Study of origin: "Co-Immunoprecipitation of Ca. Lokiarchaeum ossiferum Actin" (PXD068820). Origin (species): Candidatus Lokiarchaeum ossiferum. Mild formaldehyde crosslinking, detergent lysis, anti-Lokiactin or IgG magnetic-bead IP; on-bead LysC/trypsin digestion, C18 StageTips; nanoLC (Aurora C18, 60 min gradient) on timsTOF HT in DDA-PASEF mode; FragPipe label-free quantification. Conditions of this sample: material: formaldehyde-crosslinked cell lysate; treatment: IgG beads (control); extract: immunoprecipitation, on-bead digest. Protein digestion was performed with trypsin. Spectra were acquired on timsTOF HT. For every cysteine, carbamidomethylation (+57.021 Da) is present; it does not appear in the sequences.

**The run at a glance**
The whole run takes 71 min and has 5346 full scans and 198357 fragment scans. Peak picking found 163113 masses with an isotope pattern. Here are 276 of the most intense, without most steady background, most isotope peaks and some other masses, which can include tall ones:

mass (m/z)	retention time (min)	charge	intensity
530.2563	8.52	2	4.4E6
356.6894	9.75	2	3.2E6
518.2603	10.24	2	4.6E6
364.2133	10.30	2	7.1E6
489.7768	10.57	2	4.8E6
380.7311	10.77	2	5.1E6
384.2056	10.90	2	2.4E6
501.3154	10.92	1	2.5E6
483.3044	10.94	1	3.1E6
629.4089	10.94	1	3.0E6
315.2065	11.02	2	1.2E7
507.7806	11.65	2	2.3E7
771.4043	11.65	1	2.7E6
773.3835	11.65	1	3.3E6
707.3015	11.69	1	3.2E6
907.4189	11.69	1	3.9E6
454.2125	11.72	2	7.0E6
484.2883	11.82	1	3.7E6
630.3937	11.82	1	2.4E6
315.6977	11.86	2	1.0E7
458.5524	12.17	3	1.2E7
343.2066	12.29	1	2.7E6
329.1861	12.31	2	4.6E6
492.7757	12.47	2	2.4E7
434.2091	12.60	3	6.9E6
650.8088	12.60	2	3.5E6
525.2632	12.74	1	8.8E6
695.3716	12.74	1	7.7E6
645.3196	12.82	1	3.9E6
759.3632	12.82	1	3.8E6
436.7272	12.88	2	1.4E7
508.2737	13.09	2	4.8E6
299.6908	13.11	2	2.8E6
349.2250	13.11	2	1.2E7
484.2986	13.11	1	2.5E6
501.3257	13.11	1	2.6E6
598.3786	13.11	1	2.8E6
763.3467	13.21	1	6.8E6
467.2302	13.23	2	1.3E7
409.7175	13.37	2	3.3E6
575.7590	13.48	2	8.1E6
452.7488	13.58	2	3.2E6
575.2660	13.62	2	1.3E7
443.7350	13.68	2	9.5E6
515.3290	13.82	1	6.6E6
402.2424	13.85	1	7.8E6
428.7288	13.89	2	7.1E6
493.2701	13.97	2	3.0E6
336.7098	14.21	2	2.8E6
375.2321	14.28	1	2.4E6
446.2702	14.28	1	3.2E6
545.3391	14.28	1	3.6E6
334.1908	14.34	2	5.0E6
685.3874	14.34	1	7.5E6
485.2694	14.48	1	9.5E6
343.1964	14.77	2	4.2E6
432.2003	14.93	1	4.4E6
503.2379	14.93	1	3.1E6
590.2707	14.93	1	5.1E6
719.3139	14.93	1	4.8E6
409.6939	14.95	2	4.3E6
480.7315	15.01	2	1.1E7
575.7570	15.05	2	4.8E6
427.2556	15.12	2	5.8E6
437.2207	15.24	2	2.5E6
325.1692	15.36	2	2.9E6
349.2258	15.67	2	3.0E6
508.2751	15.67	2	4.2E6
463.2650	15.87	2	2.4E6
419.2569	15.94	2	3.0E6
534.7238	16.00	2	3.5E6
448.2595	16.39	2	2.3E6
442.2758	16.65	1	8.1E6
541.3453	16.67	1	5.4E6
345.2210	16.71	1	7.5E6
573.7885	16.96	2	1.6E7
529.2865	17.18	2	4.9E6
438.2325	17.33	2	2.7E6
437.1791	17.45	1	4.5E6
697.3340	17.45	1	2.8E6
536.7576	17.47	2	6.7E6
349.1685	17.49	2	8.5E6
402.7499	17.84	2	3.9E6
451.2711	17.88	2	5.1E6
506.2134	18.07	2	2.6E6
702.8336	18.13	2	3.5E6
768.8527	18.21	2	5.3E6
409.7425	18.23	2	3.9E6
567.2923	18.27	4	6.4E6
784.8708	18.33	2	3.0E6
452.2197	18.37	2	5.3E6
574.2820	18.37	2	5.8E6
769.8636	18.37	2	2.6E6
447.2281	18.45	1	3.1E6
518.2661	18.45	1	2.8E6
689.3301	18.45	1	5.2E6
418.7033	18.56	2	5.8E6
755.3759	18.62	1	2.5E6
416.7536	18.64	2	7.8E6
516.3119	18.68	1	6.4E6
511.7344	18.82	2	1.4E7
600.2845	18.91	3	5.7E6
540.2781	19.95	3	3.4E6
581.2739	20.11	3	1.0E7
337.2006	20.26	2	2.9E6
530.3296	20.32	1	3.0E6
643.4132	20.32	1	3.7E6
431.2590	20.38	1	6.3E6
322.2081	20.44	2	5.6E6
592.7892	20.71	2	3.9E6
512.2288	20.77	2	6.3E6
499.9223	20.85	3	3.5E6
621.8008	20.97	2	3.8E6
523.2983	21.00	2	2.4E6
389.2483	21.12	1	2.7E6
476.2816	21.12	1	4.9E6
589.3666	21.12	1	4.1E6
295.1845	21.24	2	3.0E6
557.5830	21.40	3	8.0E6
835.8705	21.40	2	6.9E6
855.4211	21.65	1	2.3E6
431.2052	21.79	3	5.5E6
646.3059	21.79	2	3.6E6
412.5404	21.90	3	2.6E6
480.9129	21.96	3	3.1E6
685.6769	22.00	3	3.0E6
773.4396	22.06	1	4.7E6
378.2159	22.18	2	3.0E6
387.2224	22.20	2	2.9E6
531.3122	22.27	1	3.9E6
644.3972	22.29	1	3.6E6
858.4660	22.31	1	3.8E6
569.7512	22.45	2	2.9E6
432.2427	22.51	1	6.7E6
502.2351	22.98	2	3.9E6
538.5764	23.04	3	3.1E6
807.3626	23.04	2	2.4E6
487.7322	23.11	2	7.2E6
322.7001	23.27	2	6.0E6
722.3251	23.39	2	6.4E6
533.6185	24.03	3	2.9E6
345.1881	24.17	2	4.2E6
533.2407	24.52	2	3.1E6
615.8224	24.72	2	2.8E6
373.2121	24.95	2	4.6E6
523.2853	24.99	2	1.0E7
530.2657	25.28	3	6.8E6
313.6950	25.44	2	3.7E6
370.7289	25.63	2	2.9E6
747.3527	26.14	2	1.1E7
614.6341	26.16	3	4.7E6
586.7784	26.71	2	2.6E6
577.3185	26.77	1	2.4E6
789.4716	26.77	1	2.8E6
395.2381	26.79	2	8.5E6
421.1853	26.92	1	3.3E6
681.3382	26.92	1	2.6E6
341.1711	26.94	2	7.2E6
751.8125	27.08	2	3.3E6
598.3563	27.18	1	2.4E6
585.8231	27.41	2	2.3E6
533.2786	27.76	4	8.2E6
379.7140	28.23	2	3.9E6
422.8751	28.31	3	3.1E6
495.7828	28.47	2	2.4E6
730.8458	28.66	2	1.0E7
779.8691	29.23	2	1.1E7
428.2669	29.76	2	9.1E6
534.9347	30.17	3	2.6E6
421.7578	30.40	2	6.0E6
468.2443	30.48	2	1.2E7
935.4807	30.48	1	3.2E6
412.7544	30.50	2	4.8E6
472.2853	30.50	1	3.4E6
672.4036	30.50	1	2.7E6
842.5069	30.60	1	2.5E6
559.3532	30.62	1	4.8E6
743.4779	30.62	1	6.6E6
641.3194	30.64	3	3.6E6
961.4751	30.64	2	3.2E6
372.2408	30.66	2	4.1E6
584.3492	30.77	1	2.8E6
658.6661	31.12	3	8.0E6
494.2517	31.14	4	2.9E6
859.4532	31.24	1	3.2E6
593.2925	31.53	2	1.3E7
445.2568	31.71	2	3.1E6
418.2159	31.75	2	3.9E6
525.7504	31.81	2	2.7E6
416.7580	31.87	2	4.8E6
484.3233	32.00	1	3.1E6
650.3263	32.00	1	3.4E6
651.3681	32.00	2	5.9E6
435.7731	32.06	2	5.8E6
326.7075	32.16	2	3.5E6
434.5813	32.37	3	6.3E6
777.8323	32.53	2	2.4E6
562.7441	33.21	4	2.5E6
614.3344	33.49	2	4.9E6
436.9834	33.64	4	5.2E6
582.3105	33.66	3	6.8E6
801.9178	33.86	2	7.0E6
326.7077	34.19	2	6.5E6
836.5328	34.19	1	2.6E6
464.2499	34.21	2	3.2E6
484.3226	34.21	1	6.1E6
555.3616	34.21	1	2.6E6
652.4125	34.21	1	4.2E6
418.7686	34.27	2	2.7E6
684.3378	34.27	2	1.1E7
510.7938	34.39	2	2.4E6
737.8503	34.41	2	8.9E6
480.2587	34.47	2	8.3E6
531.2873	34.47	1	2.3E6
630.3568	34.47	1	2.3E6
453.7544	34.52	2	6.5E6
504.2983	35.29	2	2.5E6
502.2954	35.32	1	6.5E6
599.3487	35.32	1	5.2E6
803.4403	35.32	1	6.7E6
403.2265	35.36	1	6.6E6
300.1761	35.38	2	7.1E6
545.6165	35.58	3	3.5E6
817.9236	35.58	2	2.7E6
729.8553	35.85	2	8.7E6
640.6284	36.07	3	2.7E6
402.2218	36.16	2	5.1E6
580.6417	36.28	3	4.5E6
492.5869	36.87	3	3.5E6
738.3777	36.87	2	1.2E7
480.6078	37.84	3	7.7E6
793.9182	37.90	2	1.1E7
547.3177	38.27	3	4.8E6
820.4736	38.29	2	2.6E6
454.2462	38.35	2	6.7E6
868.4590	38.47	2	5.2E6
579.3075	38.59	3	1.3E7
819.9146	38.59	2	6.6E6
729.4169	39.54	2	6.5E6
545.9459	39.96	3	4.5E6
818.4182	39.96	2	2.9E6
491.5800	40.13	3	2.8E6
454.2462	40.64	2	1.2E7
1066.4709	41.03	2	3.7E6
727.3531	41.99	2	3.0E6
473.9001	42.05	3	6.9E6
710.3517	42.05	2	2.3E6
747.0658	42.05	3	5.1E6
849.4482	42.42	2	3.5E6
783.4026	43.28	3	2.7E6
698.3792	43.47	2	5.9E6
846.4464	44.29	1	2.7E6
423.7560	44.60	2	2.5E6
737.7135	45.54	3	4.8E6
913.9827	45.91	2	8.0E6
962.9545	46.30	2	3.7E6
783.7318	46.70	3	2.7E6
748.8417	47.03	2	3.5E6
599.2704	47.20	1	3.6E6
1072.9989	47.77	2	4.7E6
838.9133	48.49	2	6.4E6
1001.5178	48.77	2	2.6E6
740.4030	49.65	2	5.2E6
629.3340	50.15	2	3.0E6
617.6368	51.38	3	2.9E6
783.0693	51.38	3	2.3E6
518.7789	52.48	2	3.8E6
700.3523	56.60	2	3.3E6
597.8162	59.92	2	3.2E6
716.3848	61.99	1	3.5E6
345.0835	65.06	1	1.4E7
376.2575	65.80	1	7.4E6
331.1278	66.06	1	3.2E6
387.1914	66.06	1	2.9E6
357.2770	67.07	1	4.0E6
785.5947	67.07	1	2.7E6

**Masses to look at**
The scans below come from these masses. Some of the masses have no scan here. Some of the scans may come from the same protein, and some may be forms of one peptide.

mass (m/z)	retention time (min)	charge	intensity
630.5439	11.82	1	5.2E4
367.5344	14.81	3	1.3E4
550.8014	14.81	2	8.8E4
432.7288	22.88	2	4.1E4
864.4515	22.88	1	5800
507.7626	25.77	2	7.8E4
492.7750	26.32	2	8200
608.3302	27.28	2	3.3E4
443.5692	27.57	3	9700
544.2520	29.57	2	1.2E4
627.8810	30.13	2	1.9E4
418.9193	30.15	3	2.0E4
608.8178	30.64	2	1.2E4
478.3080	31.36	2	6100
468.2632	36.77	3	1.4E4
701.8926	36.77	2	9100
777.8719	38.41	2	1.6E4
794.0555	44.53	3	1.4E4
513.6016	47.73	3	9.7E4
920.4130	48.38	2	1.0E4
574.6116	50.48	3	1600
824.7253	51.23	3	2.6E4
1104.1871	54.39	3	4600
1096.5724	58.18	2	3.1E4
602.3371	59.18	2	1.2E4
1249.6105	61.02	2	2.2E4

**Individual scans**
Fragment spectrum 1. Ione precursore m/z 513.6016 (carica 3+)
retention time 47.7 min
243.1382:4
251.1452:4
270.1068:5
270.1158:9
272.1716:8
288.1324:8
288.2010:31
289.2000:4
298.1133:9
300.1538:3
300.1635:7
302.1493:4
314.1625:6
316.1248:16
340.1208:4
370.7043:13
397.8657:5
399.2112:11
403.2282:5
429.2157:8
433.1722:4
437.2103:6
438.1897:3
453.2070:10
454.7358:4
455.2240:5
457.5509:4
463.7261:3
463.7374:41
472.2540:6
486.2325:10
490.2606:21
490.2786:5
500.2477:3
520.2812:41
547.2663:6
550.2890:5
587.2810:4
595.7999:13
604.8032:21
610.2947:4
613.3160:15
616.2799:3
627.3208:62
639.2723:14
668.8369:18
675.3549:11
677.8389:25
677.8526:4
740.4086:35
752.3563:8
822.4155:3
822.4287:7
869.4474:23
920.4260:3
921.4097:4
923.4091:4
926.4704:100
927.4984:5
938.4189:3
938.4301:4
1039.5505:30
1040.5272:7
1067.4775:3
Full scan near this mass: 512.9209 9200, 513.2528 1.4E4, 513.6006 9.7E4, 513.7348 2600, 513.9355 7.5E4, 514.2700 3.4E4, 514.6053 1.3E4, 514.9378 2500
Call: none found

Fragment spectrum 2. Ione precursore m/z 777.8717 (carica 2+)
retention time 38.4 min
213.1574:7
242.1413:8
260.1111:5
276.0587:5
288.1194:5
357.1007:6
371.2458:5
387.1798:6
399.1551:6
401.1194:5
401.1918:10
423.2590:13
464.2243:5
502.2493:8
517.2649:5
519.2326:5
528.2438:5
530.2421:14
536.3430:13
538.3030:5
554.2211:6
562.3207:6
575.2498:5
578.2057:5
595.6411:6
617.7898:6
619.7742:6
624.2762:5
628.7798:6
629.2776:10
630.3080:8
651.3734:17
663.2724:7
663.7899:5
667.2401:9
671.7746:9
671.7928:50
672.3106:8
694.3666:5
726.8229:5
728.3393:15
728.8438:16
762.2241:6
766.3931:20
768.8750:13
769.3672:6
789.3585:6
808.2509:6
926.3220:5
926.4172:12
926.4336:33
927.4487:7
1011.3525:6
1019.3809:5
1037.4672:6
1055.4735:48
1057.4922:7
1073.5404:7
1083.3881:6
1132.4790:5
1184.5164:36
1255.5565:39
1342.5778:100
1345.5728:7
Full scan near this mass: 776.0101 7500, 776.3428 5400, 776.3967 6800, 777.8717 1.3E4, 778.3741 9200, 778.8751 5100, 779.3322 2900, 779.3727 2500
Call: VISAEECDDLYIK
How sure: 99%
Other possibilities: none close
From: 50S ribosomal protein L18Ae (NEF87_001166, A0ABY6HQP1)
Peaks accounted for:
m/z 1342.5778: y11
m/z 671.7928: y11^2
m/z 1055.4735: y8
m/z 1255.5565: y10
m/z 1184.5164: y9
m/z 926.4336: y7
m/z 766.3931: y6
m/z 651.3734: y5
m/z 728.8438: y12^2 isotope
m/z 728.3393: y12^2
m/z 423.2590: y3
m/z 768.8750: p-H2O^2
m/z 536.3430: y4
m/z 663.2724: y11-NH3^2
m/z 213.1574: b2
m/z 769.3672: p-NH3^2
m/z 789.3585: b7
m/z 1037.4672: y8-H2O
m/z 619.7742: y10-NH3^2
m/z 1019.3809: b9
m/z 1132.4790: b10
m/z 288.1194: int. SAE
m/z 519.2326: y8-H2O^2
m/z 528.2438: y8^2

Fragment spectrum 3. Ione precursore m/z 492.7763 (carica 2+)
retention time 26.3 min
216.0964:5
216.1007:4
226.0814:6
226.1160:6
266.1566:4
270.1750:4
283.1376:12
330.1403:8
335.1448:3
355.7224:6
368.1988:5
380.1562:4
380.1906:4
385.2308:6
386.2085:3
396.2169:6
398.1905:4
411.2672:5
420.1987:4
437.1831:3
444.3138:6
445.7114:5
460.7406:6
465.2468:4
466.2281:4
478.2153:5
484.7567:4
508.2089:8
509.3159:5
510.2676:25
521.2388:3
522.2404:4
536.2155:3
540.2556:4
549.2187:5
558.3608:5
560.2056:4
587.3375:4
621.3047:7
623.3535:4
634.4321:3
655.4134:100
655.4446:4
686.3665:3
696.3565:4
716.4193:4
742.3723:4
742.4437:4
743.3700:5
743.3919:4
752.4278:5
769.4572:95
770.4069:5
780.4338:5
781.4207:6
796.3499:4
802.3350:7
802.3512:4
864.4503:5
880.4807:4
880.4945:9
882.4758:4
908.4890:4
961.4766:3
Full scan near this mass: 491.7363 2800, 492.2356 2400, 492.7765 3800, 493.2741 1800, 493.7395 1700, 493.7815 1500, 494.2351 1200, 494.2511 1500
Call: SQNPNALLK
How sure: 98%
Other possibilities: none close
From: Uncharacterized protein (NEF87_001535, A0ABY6HP08)
Peaks accounted for:
m/z 655.4134: y6
m/z 769.4572: y7
m/z 283.1376: int. PNA
m/z 880.4945: y8-NH3
m/z 330.1403: b3
m/z 385.2308: y7^2
m/z 444.3138: y4
m/z 558.3608: y5
m/z 216.0964: b2
m/z 752.4278: y7-NH3

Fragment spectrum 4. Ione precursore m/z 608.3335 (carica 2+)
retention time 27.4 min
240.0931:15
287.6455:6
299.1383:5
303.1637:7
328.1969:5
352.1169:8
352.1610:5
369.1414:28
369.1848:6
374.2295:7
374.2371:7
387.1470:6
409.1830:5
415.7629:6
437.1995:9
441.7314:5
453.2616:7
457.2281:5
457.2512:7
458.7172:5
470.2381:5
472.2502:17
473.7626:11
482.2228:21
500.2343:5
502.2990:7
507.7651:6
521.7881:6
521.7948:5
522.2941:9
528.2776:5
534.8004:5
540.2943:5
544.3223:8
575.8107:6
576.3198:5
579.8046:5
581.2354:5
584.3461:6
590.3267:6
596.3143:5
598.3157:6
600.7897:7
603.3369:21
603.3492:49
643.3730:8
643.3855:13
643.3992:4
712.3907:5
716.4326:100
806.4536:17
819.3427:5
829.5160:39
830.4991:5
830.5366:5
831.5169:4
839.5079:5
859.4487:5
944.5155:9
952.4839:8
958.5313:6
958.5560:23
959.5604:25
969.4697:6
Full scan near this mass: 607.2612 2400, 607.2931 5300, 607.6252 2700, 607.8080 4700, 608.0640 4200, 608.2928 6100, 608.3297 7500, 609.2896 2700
Call: EQEIITQQVK
How sure: 99%
Other possibilities: none close
From: Band 7 domain-containing protein (NEF87_004764, A0ABY6I1A3)
Peaks accounted for:
m/z 716.4326: y6
m/z 603.3492: y5
m/z 829.5160: y7
m/z 369.1414: b3-H2O
m/z 959.5604: y8 isotope
m/z 958.5560: y8
m/z 482.2228: b4-H2O
m/z 240.0931: b2-H2O
m/z 952.4839: b8-H2O
m/z 502.2990: y4
m/z 374.2371: y3
m/z 387.1470: b3
m/z 534.8004: y9-H2O^2
m/z 500.2343: b4

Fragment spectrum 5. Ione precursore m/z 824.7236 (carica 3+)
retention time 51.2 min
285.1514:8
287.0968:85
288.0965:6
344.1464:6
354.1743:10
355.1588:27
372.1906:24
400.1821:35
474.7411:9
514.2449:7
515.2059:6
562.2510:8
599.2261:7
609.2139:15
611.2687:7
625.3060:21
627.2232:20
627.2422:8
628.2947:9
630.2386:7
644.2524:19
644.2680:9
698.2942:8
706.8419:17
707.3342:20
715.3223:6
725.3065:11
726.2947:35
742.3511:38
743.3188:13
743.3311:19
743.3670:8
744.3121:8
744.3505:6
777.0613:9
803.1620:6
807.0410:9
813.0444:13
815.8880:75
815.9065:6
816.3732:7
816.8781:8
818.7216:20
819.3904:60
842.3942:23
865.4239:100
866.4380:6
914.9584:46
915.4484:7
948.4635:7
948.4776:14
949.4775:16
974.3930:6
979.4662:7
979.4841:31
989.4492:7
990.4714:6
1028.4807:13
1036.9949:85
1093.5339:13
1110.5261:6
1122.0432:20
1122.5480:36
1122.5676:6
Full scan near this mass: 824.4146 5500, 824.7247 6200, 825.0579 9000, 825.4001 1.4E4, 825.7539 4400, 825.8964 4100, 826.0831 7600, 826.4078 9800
Call: DNGIDEVVFAYSDVPHAEVMHK
How sure: 99%
Other possibilities: none close
From: GTPase (NEF87_004676, A0ABY6I0P9)
Peaks accounted for:
m/z 865.4239: y15^2
m/z 287.0968: b3
m/z 1036.9949: y18^2
m/z 815.8880: y14^2
m/z 914.9584: y16^2
m/z 742.3511: y13^2
m/z 1122.5480: y20^2 isotope
m/z 726.2947: b7-NH3
m/z 400.1821: b4
m/z 979.4841: y17^2
m/z 372.1906: a4
m/z 842.3942: b8
m/z 625.3060: y11^2
m/z 1122.0432: y20^2
m/z 818.7216: p-H2O^3
m/z 627.2232: b6-NH3
m/z 644.2524: b6
m/z 706.8419: y12^2
m/z 949.4775: y8 isotope
m/z 948.4776: y8
m/z 1093.5339: y19^2
m/z 1028.4807: y18-NH3^2
m/z 743.3188: b7
m/z 725.3065: b7-H2O
m/z 474.7411: y8^2
m/z 989.4492: b9
m/z 515.2059: b5
m/z 715.3223: a7
m/z 344.1464: int. DEV

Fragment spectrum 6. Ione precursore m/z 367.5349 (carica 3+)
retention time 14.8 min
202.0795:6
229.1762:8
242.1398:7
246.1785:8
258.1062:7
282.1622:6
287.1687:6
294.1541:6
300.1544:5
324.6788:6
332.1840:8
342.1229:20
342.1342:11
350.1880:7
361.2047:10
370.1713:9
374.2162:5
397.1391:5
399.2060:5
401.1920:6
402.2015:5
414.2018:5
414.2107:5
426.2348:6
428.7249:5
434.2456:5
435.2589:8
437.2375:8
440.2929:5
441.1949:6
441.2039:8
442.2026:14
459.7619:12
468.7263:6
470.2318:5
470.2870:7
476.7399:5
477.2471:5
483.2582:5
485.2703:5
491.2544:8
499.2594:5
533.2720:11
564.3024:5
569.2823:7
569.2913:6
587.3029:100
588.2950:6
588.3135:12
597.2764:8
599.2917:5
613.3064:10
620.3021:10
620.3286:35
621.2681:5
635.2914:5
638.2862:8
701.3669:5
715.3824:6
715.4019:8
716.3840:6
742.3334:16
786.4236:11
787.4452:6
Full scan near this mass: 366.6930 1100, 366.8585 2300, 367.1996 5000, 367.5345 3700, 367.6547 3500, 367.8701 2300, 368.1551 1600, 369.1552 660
Call: LNSAKPEDVK
How sure: 99%
Other possibilities: none close
From: GTPase (NEF87_004676, A0ABY6I0P9)
Peaks accounted for:
m/z 587.3029: y5
m/z 786.4236: y7
m/z 361.2047: y3
m/z 715.4019: y6
m/z 246.1785: y2
m/z 437.2375: y8^2
m/z 569.2913: y5-H2O
m/z 287.1687: a3
m/z 426.2348: int. AKPE
m/z 294.1541: y5^2
m/z 441.1949: int. PEDV
m/z 428.7249: y8-NH3^2

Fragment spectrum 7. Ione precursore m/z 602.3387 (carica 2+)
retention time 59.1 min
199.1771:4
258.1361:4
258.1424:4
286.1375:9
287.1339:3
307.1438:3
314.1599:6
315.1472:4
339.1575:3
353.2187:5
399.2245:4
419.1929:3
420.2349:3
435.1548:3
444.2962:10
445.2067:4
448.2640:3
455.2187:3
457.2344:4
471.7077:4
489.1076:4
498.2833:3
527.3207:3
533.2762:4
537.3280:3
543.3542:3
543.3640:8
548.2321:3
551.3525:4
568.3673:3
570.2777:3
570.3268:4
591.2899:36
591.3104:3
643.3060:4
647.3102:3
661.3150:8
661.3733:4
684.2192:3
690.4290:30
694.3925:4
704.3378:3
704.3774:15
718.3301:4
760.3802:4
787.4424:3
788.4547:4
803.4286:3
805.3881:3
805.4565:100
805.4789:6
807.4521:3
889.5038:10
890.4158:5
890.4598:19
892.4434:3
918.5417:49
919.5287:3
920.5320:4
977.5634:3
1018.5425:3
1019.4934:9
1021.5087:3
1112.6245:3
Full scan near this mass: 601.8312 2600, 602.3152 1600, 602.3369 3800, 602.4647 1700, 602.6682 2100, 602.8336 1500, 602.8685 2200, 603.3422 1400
Call: GDLIDFVGIVR
How sure: 99%
Other possibilities: none close
From: OB domain-containing protein (NEF87_002662, A0ABY6HU33)
Peaks accounted for:
m/z 805.4565: y7
m/z 918.5417: y8
m/z 690.4290: y6
m/z 444.2962: y4
m/z 286.1375: b3
m/z 543.3640: y5
m/z 661.3150: b6
m/z 643.3060: b6-H2O
m/z 399.2245: b4
m/z 760.3802: b7
m/z 258.1424: a3
m/z 419.1929: int. DFVG
m/z 787.4424: y7-H2O

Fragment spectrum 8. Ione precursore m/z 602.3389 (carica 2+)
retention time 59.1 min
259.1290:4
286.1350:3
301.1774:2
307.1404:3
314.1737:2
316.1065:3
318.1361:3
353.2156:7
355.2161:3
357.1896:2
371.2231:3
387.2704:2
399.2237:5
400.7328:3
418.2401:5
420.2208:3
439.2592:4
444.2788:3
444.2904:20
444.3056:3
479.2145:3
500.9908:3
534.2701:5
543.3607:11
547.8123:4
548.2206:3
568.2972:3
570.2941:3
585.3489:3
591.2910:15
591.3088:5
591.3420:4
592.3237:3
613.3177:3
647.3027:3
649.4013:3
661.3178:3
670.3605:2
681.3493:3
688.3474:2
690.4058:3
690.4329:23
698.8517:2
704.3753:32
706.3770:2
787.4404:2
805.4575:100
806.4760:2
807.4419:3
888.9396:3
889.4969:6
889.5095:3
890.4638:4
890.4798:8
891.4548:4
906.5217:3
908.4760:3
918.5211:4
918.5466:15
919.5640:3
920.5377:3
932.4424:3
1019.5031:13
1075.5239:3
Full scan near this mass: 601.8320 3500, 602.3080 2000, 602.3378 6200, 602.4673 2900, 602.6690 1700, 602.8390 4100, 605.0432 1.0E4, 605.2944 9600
Same precursor as scan 7 and at about the same time. Recurring here: scan 7's b3, b4, b6, y4, y5, y6, y7 and y8.
Call: GDLIDFVGIVR
How sure: 99%
Other possibilities: none close
From: OB domain-containing protein (NEF87_002662, A0ABY6HU33)
Peaks accounted for:
m/z 805.4575: y7
m/z 690.4329: y6
m/z 444.2904: y4
m/z 918.5466: y8
m/z 543.3607: y5
m/z 399.2237: b4
m/z 661.3178: b6
m/z 286.1350: b3
m/z 387.2704: y3
m/z 787.4404: y7-H2O

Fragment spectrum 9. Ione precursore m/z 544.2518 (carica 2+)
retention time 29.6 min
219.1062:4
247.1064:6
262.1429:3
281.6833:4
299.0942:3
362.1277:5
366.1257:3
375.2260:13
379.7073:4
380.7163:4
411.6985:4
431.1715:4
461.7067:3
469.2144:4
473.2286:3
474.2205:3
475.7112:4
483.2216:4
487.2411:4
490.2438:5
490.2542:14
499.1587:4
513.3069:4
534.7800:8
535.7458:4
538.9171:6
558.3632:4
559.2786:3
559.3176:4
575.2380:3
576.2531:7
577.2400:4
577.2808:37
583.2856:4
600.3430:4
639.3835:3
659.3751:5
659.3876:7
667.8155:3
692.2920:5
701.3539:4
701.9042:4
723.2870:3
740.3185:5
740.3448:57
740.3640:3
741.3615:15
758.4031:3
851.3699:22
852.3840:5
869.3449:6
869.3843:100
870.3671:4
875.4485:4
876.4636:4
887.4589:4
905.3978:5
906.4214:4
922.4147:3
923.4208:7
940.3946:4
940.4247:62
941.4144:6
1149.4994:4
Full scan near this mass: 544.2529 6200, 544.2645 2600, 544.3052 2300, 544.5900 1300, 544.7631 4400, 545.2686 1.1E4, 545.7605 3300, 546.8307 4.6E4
Call: FAEYSDLDK
How sure: 99%
Other possibilities: none close
From: GTPase (NEF87_004676, A0ABY6I0P9)
Peaks accounted for:
m/z 869.3843: y7
m/z 940.4247: y8
m/z 740.3448: y6
m/z 577.2808: y5
m/z 851.3699: y7-H2O
m/z 490.2542: y4
m/z 375.2260: y3
m/z 535.7458: p-NH3^2
m/z 262.1429: y2
m/z 461.7067: y8-H2O^2
m/z 559.2786: y5-H2O
m/z 922.4147: y8-H2O
m/z 473.2286: y4-NH3

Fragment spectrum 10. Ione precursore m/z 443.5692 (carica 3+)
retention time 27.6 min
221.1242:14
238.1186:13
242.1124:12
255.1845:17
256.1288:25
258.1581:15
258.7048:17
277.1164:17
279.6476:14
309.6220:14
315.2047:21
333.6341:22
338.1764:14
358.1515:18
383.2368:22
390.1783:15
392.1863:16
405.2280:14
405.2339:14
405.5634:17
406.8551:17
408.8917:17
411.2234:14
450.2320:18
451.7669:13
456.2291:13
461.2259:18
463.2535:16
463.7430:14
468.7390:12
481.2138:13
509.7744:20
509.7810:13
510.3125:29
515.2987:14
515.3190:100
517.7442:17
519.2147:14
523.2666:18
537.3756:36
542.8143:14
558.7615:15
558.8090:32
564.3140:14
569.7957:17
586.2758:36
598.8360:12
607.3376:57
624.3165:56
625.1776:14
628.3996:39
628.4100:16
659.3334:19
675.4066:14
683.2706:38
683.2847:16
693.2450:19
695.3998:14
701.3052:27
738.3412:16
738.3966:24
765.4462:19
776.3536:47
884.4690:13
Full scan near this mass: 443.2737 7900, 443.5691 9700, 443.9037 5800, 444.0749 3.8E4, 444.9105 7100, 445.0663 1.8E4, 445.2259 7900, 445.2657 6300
Call: DPVDHHLPASLK
How sure: 99%
Other possibilities: none close
From: Uncharacterized protein (NEF87_001535, A0ABY6HP08)
Peaks accounted for:
m/z 515.3190: y5
m/z 607.3376: y11^2
m/z 628.3996: y6
m/z 586.2758: int. PVDHH
m/z 558.8090: y10^2
m/z 701.3052: b6
m/z 256.1288: int. PAS
m/z 383.2368: y7^2
m/z 405.5634: y11^3 isotope
m/z 683.2847: b6-H2O
m/z 258.1581: y5^2
m/z 405.2280: y11^3
m/z 238.1186: int. PAS-H2O
m/z 456.2291: b8^2
m/z 451.7669: y8^2
m/z 598.8360: y11-NH3^2

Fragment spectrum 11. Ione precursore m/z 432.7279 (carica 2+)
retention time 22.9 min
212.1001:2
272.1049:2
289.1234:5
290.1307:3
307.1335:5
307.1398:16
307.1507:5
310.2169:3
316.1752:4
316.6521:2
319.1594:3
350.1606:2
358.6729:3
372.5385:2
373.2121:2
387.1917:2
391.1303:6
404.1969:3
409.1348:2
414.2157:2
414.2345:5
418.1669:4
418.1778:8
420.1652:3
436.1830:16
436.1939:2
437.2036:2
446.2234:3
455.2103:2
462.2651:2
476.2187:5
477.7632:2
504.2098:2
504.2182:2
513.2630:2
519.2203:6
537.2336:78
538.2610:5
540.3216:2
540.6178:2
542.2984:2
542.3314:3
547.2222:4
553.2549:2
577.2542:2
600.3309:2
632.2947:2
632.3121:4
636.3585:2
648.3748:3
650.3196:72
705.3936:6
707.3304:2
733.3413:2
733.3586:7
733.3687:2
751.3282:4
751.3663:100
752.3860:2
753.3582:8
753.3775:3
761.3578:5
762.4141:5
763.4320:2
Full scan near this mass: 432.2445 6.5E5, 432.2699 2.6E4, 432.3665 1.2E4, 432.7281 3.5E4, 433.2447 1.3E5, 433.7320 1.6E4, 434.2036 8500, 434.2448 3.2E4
Call: ITITECK
How sure: 99%
Other possibilities: none close
From: 50S ribosomal protein L18Ae (NEF87_001166, A0ABY6HQP1)
Peaks accounted for:
m/z 751.3663: y6
m/z 537.2336: y4
m/z 650.3196: y5
m/z 436.1830: y3
m/z 307.1398: y2
m/z 418.1778: y3-H2O
m/z 733.3586: y6-H2O
m/z 519.2203: y4-H2O
m/z 391.1303: int. TEC
m/z 632.3121: y5-H2O
m/z 310.2169: b3-H2O
m/z 316.6521: y5-H2O^2
m/z 504.2098: int. ITEC

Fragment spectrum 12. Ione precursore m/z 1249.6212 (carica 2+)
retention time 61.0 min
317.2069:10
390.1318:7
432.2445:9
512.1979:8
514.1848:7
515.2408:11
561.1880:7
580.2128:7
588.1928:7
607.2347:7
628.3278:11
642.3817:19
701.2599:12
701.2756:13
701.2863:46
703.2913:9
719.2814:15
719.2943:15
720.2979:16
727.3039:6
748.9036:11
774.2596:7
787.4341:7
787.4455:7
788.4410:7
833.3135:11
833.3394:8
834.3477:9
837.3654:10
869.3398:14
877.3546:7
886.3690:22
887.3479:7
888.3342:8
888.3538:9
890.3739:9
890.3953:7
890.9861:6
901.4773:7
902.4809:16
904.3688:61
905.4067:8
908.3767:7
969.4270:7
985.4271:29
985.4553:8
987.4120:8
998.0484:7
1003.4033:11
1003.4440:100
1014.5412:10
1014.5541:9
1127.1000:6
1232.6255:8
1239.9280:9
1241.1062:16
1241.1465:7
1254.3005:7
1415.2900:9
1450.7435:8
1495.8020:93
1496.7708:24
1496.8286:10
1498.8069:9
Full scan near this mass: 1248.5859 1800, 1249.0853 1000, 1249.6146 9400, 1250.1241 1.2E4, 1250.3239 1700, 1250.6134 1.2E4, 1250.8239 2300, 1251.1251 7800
Call: DMEETINAVPADVVIDGSPIDLGK
How sure: 90%
Other possibilities: none close
From: GTPase (NEF87_004676, A0ABY6I0P9)
Peaks accounted for:
m/z 1003.4440: b9
m/z 1495.8020: y15
m/z 904.3688: b8
m/z 701.2863: b6-H2O
m/z 985.4271: b9-H2O
m/z 886.3690: b8-H2O
m/z 642.3817: y6
m/z 1241.1062: p-NH3^2
m/z 719.2943: b6
m/z 1014.5412: y10
m/z 432.2445: y4
m/z 833.3394: b7
m/z 588.1928: b5-H2O
m/z 901.4773: y9
m/z 390.1318: int. MEE
m/z 887.3479: b8-NH3

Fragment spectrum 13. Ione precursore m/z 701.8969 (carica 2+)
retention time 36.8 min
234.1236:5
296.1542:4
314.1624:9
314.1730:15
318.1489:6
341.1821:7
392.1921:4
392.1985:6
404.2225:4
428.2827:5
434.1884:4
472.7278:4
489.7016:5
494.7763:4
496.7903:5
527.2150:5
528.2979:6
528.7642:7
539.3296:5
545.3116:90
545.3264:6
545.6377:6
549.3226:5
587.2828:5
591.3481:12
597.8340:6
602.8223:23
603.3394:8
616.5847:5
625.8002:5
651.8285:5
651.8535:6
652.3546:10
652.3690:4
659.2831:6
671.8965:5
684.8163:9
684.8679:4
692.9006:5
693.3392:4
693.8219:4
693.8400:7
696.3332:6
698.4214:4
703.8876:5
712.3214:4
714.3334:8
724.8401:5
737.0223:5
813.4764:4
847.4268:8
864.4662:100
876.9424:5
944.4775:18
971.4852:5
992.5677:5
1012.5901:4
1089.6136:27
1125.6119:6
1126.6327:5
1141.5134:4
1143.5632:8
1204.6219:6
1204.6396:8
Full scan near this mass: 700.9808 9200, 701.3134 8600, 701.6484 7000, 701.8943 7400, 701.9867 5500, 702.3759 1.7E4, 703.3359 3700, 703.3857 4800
Call: VVDPKPYLVGGMK
How sure: 99%
Other possibilities: none close
From: GTPase (NEF87_004676, A0ABY6I0P9)
Peaks accounted for:
m/z 864.4662: y8
m/z 545.3116: y10^2
m/z 1089.6136: y10
m/z 602.8223: y11^2
m/z 314.1730: b3
m/z 652.3546: y12^2
m/z 1204.6396: y11
m/z 847.4268: y8-NH3
m/z 341.1821: int. DPK
m/z 1125.6119: b11
m/z 392.1985: y4
m/z 318.1489: y3-NH3
m/z 496.7903: y9^2
m/z 992.5677: y9
m/z 698.4214: int. PKPYLV

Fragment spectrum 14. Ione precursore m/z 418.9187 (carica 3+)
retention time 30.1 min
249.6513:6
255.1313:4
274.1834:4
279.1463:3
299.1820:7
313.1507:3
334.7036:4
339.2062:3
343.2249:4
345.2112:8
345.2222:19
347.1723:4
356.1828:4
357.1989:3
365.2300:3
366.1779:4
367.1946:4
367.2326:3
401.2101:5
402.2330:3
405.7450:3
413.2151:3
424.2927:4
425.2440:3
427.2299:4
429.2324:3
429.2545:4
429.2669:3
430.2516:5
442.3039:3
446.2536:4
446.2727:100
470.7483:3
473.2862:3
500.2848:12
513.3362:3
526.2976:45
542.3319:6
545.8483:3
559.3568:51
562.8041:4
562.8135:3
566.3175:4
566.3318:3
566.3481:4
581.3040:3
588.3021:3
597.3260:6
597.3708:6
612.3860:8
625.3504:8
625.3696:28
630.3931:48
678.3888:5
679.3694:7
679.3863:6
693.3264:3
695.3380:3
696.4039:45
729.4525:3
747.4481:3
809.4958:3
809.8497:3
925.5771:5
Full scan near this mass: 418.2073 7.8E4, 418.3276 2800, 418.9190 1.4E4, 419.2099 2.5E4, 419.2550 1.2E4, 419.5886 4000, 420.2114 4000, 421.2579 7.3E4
Call: SNKPVVAITAVR
How sure: 99%
Other possibilities: none close
From: GTPase (NEF87_004676, A0ABY6I0P9)
Peaks accounted for:
m/z 446.2727: y4
m/z 559.3568: y5
m/z 630.3931: y6
m/z 526.2976: b5
m/z 696.4039: b7
m/z 625.3696: b6
m/z 345.2222: y3
m/z 612.3860: y6-H2O
m/z 679.3694: b7-NH3
m/z 542.3319: y5-NH3
m/z 597.3708: a6
m/z 678.3888: b7-H2O
m/z 925.5771: y9
m/z 427.2299: b4
m/z 274.1834: y2
m/z 424.2927: int. KPVV
m/z 365.2300: y7^2
m/z 367.2326: int. PVVA
m/z 313.1507: b3-NH3
m/z 729.4525: y7
m/z 809.4958: b8

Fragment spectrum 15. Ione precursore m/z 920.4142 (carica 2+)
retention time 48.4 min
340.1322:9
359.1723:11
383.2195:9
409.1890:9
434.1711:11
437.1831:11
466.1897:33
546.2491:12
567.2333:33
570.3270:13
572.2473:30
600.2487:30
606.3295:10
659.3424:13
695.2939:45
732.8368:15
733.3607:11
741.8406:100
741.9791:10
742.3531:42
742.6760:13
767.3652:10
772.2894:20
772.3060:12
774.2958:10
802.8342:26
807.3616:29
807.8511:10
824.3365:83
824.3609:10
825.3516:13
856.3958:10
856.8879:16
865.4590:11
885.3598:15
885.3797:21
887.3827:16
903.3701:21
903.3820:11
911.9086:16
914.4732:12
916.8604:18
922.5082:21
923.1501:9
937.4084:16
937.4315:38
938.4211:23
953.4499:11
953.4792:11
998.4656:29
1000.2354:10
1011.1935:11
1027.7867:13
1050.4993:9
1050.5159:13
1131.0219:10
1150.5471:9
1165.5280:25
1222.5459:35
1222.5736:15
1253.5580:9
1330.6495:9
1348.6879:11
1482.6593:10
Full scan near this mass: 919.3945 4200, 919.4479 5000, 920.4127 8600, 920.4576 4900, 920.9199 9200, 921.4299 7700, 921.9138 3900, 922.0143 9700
Call: EPMPYGDLIEQTCMR
How sure: 99%
Other possibilities: none close
From: GTPase (NEF87_004676, A0ABY6I0P9)
Peaks accounted for:
m/z 741.8406: y12^2
m/z 824.3365: y6
m/z 695.2939: y5
m/z 937.4315: y7
m/z 1222.5459: y10
m/z 567.2333: y4
m/z 466.1897: y3
m/z 600.2487: b5-H2O
m/z 998.4656: b9-H2O
m/z 807.3616: y13^2
m/z 1165.5280: y9
m/z 885.3797: b8-H2O
m/z 772.2894: b7-H2O
m/z 911.9086: p-NH3^2
m/z 732.8368: y12-H2O^2
m/z 903.3820: b8
m/z 437.1831: b4-H2O
m/z 1482.6593: y12
m/z 340.1322: b3-H2O
m/z 1050.4993: y8

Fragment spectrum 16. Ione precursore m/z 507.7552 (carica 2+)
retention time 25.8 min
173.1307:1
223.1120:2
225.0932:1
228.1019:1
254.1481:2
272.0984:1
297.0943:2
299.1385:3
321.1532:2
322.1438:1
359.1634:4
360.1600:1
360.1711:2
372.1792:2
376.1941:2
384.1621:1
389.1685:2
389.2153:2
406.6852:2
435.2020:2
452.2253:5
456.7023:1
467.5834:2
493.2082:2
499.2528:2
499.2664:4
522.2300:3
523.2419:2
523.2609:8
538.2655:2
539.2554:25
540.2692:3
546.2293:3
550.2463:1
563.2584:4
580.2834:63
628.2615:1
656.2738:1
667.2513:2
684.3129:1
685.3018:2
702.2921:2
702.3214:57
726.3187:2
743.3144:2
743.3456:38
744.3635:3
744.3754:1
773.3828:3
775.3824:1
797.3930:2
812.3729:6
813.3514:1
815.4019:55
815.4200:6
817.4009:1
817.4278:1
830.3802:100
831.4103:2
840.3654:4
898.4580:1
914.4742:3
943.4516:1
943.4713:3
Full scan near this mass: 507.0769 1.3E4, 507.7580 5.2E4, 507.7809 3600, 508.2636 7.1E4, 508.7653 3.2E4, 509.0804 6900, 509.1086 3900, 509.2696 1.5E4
Call: ALSYGANYR
How sure: 99%
Other possibilities: none close
From: GTPase (NEF87_004676, A0ABY6I0P9)
Peaks accounted for:
m/z 830.3802: y7
m/z 580.2834: y5
m/z 743.3456: y6
m/z 523.2609: y4
m/z 812.3729: y7-H2O
m/z 452.2253: y3
m/z 563.2584: y5-NH3
m/z 943.4713: y8
m/z 435.2020: y3-NH3
m/z 254.1481: b3-H2O
m/z 372.1792: y6^2
m/z 321.1532: y2-NH3
m/z 406.6852: y7-H2O^2
m/z 726.3187: y6-NH3
m/z 813.3514: y7-NH3

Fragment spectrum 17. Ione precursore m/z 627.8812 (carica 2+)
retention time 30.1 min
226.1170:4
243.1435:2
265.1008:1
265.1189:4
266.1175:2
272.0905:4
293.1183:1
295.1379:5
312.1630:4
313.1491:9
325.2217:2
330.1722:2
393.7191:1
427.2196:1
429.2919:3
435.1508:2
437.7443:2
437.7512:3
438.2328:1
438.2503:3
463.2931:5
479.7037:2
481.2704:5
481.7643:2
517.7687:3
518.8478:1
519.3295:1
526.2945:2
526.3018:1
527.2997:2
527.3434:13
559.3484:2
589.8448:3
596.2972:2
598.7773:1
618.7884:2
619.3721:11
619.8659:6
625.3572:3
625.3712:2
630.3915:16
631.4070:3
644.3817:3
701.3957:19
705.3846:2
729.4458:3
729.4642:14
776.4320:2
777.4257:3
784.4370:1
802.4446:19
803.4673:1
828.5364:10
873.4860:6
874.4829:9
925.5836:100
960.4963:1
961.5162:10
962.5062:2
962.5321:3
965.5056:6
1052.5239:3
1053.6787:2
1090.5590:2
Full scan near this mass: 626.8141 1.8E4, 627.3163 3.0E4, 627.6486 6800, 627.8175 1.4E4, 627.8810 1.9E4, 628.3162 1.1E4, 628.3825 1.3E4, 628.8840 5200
The same neutral mass as scan 14, in a different charge state and at about the same time. Recurring here: that scan's b5, b6, y5, y6, y7 and y9.
Call: SNKPVVAITAVR
How sure: 99%
Other possibilities: none close
From: GTPase (NEF87_004676, A0ABY6I0P9)
Peaks accounted for:
m/z 925.5836: y9
m/z 630.3915: y6
m/z 729.4642: y7
m/z 527.3434: y10^2
m/z 619.3721: p-NH3^2
m/z 828.5364: y8
m/z 313.1491: b3-NH3
m/z 463.2931: y9^2
m/z 312.1630: b3-H2O
m/z 325.2217: int. KPV
m/z 1053.6787: y10
m/z 625.3712: b6
m/z 330.1722: b3
m/z 243.1435: int. NK
m/z 559.3484: y5
m/z 526.3018: b5

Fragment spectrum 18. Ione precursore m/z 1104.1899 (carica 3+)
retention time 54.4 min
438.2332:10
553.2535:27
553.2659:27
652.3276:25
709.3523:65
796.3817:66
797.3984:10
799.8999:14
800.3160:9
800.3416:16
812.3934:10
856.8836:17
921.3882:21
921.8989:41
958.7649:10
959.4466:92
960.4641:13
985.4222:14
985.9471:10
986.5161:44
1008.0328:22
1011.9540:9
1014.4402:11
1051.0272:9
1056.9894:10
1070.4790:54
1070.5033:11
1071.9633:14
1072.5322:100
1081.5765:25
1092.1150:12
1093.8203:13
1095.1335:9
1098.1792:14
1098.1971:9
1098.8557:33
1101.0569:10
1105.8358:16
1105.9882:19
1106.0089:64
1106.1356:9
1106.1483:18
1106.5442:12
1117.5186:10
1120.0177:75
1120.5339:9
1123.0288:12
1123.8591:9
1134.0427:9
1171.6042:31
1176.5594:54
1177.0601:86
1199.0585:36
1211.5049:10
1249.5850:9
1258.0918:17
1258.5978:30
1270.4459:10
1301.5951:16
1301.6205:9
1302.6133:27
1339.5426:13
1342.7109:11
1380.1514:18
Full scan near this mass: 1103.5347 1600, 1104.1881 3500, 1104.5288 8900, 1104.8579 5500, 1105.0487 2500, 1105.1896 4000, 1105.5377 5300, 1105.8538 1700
Call: CTIEEREEYEPYIEQGLVIYSGVDYQK
How sure: 99%
Other possibilities: none close
From: GTPase (NEF87_004676, A0ABY6I0P9)
Peaks accounted for:
m/z 1072.5322: y9
m/z 959.4466: y8
m/z 1177.0601: b19^2 isotope
m/z 1120.0177: b18^2
m/z 796.3817: y7
m/z 709.3523: y6
m/z 1176.5594: b19^2
m/z 1070.4790: b17^2
m/z 986.5161: y17^2
m/z 1171.6042: y10
m/z 1258.5978: b20^2 isotope
m/z 553.2659: y4
m/z 652.3276: y5
m/z 921.3882: b14^2
m/z 856.8836: b13^2
m/z 1258.0918: b20^2
m/z 800.3416: b12^2
m/z 1301.5951: b21^2
m/z 985.4222: b15^2
m/z 1098.1792: p-H2O^3
m/z 799.8999: y14^2
m/z 1339.5426: b10
m/z 438.2332: y3
m/z 1051.0272: y18^2
m/z 1249.5850: b20-NH3^2

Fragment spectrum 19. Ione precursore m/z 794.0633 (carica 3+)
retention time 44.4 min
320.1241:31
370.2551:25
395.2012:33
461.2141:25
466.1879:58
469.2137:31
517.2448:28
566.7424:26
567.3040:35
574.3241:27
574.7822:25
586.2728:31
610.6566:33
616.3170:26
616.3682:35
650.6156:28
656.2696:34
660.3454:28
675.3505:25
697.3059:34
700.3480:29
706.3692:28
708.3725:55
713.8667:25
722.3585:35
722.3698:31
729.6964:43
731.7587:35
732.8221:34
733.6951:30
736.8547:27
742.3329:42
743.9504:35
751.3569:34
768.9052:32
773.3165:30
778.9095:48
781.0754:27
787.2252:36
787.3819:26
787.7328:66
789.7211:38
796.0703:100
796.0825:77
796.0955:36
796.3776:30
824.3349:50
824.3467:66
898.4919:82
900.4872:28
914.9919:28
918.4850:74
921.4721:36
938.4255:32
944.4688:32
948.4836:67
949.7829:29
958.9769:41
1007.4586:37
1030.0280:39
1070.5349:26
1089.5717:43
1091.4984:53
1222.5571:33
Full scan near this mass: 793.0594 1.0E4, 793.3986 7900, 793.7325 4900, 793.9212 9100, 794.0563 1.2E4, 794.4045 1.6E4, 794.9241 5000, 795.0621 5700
Call: VVAVREPM[Oxidation]PYGDLIEQTCMR
How sure: 35%
Other possibilities: VVAVREP[Oxidation]MPYGDLIEQTCMR - 5%
Same sequence; the site is what is uncertain.
From: GTPase (NEF87_004676, A0ABY6I0P9), if the peptide is right
Peaks accounted for, assuming the first:
m/z 898.4919: b8
m/z 466.1879: y3
m/z 1091.4984: y18^2
m/z 824.3349: y6
m/z 778.9095: b14^2
m/z 732.8221: y12-H2O^2
m/z 1222.5571: y10
m/z 722.3698: b13^2
m/z 469.2137: y7^2
m/z 517.2448: y8-NH3^2
m/z 713.8667: b13-NH3^2

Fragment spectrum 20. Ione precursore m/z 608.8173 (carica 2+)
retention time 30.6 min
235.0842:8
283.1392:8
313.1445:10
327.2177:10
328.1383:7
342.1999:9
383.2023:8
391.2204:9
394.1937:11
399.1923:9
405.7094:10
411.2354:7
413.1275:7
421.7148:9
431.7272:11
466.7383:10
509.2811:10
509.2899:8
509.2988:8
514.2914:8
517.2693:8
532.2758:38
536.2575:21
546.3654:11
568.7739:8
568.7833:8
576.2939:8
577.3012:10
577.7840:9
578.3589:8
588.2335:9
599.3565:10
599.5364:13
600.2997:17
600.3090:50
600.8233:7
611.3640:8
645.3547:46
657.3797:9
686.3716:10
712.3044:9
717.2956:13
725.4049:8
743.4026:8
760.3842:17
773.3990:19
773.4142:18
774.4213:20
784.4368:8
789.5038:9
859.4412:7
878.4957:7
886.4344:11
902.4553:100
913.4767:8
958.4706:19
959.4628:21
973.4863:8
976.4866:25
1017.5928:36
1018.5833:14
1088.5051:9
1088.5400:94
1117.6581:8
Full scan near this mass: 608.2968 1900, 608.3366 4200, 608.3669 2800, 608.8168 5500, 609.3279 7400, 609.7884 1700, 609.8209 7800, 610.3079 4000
Call: KWEQLVEER
How sure: 99%
Other possibilities: none close
From: Chromosome partition protein Smc (NEF87_002546, A0ABY6HUL0)
Peaks accounted for:
m/z 902.4553: y7
m/z 1088.5400: y8
m/z 600.3090: p-NH3^2
m/z 645.3547: y5
m/z 532.2758: y4
m/z 536.2575: y8-NH3^2
m/z 773.4142: y6
m/z 342.1999: int. LVE
m/z 913.4767: b7
m/z 784.4368: b6

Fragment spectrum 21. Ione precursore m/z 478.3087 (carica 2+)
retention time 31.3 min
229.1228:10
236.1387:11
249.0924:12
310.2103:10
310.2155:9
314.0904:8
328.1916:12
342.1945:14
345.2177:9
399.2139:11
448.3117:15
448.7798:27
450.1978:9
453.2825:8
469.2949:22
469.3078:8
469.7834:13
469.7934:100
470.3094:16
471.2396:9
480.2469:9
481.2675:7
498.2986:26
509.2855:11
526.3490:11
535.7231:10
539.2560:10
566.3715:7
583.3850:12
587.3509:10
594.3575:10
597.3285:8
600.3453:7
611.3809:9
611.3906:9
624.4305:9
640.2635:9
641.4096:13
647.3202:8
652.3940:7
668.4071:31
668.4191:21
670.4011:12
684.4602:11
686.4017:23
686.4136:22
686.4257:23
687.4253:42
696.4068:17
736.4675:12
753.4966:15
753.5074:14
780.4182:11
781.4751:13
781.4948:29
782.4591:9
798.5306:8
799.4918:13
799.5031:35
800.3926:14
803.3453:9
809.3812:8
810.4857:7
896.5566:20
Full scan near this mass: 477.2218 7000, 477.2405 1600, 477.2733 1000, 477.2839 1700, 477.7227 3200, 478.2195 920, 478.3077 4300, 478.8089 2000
Call: RIVEIGLR
How sure: 99%
Other possibilities: none close
From: Chromosome partition protein Smc (NEF87_002546, A0ABY6HUL0)
Peaks accounted for:
m/z 469.7934: p-NH3^2
m/z 799.5031: y7
m/z 668.4071: b6
m/z 781.4948: b7
m/z 498.2986: b4
m/z 469.2949: p-H2O^2
m/z 686.4136: y6
m/z 470.3094: a4
m/z 753.4966: a7
m/z 328.1916: y3-NH3
m/z 587.3509: y5
m/z 594.3575: b5-NH3
m/z 345.2177: y3
m/z 611.3906: b5
m/z 481.2675: b4-NH3

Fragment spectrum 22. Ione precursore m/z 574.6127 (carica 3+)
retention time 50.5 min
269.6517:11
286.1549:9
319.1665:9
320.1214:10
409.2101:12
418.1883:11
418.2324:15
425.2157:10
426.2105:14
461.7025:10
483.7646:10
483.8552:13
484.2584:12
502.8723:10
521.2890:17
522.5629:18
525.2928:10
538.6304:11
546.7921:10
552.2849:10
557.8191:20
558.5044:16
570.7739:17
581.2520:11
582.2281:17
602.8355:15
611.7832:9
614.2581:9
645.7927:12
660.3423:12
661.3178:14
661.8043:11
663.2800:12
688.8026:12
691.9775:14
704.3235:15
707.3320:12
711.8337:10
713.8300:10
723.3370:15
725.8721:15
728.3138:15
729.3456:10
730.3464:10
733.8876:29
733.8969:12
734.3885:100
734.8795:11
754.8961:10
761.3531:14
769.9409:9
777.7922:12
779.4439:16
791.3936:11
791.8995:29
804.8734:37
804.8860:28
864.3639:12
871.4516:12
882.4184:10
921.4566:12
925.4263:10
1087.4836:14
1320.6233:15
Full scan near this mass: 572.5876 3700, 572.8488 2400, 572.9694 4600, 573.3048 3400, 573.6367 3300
Call: ISSIHVNGWFGDFDK
How sure: 90%
Other possibilities: none close
From: Mannosyl-3-phosphoglycerate phosphatase (NEF87_001370, A0ABY6HNJ7)
Peaks accounted for:
m/z 734.3885: b7-NH3
m/z 804.8734: y14^2
m/z 728.3138: y6
m/z 761.3531: y13^2
m/z 409.2101: y3
m/z 791.3936: b8-NH3
m/z 581.2520: y5
m/z 269.6517: b5^2
m/z 320.1214: int. FGD

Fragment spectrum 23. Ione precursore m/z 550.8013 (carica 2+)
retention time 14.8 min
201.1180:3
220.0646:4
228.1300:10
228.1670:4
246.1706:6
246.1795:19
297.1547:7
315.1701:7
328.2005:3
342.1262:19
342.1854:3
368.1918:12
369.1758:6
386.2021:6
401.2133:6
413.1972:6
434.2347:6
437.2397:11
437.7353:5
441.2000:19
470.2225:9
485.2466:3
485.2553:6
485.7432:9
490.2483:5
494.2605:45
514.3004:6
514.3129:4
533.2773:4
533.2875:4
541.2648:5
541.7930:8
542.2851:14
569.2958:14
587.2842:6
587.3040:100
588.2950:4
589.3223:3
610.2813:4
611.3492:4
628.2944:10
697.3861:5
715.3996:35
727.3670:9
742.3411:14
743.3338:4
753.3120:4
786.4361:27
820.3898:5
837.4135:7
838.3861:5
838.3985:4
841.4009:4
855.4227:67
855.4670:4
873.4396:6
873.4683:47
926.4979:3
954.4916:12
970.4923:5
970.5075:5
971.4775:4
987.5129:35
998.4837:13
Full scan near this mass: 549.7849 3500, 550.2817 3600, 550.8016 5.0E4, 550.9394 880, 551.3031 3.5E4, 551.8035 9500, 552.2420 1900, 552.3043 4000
The same neutral mass as scan 6, at another charge and at about the same time. Recurring here: that scan's y2, y5, y6, y7 and y8^2.
Call: LNSAKPEDVK
How sure: 99%
Other possibilities: none close
From: GTPase (NEF87_004676, A0ABY6I0P9)
Peaks accounted for:
m/z 587.3040: y5
m/z 855.4227: b8
m/z 873.4683: y8
m/z 494.2605: y9^2
m/z 715.3996: y6
m/z 987.5129: y9
m/z 786.4361: y7
m/z 246.1795: y2
m/z 441.2000: int. PEDV
m/z 542.2851: p-NH3^2
m/z 569.2958: y5-H2O
m/z 954.4916: b9
m/z 368.1918: b4-H2O
m/z 437.2397: y8^2
m/z 228.1300: b2
m/z 470.2225: int. KPED
m/z 485.7432: y9-NH3^2
m/z 541.7930: p-H2O^2
m/z 315.1701: b3
m/z 297.1547: b3-H2O
m/z 837.4135: b8-H2O
m/z 514.3004: b5
m/z 386.2021: b4
m/z 485.2553: y9-H2O^2
m/z 369.1758: b4-NH3
m/z 401.2133: int. NSAK
m/z 970.4923: y9-NH3
m/z 697.3861: y6-H2O
m/z 490.2483: y4
m/z 838.3985: b8-NH3
m/z 855.4670: y8-H2O
m/z 611.3492: b6
m/z 926.4979: a9

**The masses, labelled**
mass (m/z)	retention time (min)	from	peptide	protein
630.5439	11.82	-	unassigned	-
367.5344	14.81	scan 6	LNSAKPEDVK	GTPase (A0ABY6I0P9)
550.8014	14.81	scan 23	LNSAKPEDVK	GTPase (A0ABY6I0P9)
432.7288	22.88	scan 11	ITITECK	50S ribosomal protein L18Ae (A0ABY6HQP1)
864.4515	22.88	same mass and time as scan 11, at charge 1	ITITECK	50S ribosomal protein L18Ae (A0ABY6HQP1)
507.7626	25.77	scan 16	ALSYGANYR	GTPase (A0ABY6I0P9)
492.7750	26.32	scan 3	SQNPNALLK	Uncharacterized protein (A0ABY6HP08)
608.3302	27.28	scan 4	EQEIITQQVK	Band 7 domain-containing protein (A0ABY6I1A3)
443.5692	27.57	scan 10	DPVDHHLPASLK	Uncharacterized protein (A0ABY6HP08)
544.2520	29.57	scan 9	FAEYSDLDK	GTPase (A0ABY6I0P9)
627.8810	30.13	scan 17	SNKPVVAITAVR	GTPase (A0ABY6I0P9)
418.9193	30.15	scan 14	SNKPVVAITAVR	GTPase (A0ABY6I0P9)
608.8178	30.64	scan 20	KWEQLVEER	Chromosome partition protein Smc (A0ABY6HUL0)
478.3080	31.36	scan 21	RIVEIGLR	Chromosome partition protein Smc (A0ABY6HUL0)
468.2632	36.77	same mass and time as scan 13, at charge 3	VVDPKPYLVGGMK	GTPase (A0ABY6I0P9)
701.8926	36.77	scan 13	VVDPKPYLVGGMK	GTPase (A0ABY6I0P9)
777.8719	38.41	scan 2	VISAEECDDLYIK	50S ribosomal protein L18Ae (A0ABY6HQP1)
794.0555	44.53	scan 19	VVAVREPM[Oxidation]PYGDLIEQTCMR (only a guess)	GTPase (A0ABY6I0P9), if the peptide is right
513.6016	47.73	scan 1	unassigned	-
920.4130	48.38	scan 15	EPMPYGDLIEQTCMR	GTPase (A0ABY6I0P9)
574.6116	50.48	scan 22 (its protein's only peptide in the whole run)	ISSIHVNGWFGDFDK	Mannosyl-3-phosphoglycerate phosphatase (A0ABY6HNJ7) (rests on one peptide)
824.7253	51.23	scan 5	DNGIDEVVFAYSDVPHAEVMHK	GTPase (A0ABY6I0P9)
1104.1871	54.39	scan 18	CTIEEREEYEPYIEQGLVIYSGVDYQK	GTPase (A0ABY6I0P9)
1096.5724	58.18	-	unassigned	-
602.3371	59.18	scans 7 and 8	GDLIDFVGIVR	OB domain-containing protein (A0ABY6HU33)
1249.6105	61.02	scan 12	DMEETINAVPADVVIDGSPIDLGK	GTPase (A0ABY6I0P9)

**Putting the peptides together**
- Scans 2 and 11: 2 peptides of 50S ribosomal protein L18Ae (NEF87_001166, A0ABY6HQP1). These scans cover residues 54-73 of its 78 residues.
- Scans 3 and 10: 2 peptides of Uncharacterized protein (NEF87_001535, A0ABY6HP08). These scans cover residues 214-225 and 340-348 of its 377 residues.
- Scans 5, 6, 9, 12, 13, 14, 15, 16, 17, 18 and 23: 9 peptides of GTPase (NEF87_004676, A0ABY6I0P9). These scans cover residues 80-101, 105-113, 124-135, 163-186, 189-215, 277-286, 353-365 and 390-413 of its 450 residues. Scan 19 may belong here too.
- Scans 20 and 21: 2 peptides of Chromosome partition protein Smc (NEF87_002546, A0ABY6HUL0). These scans cover residues 135-142 and 180-188 of its 206 residues.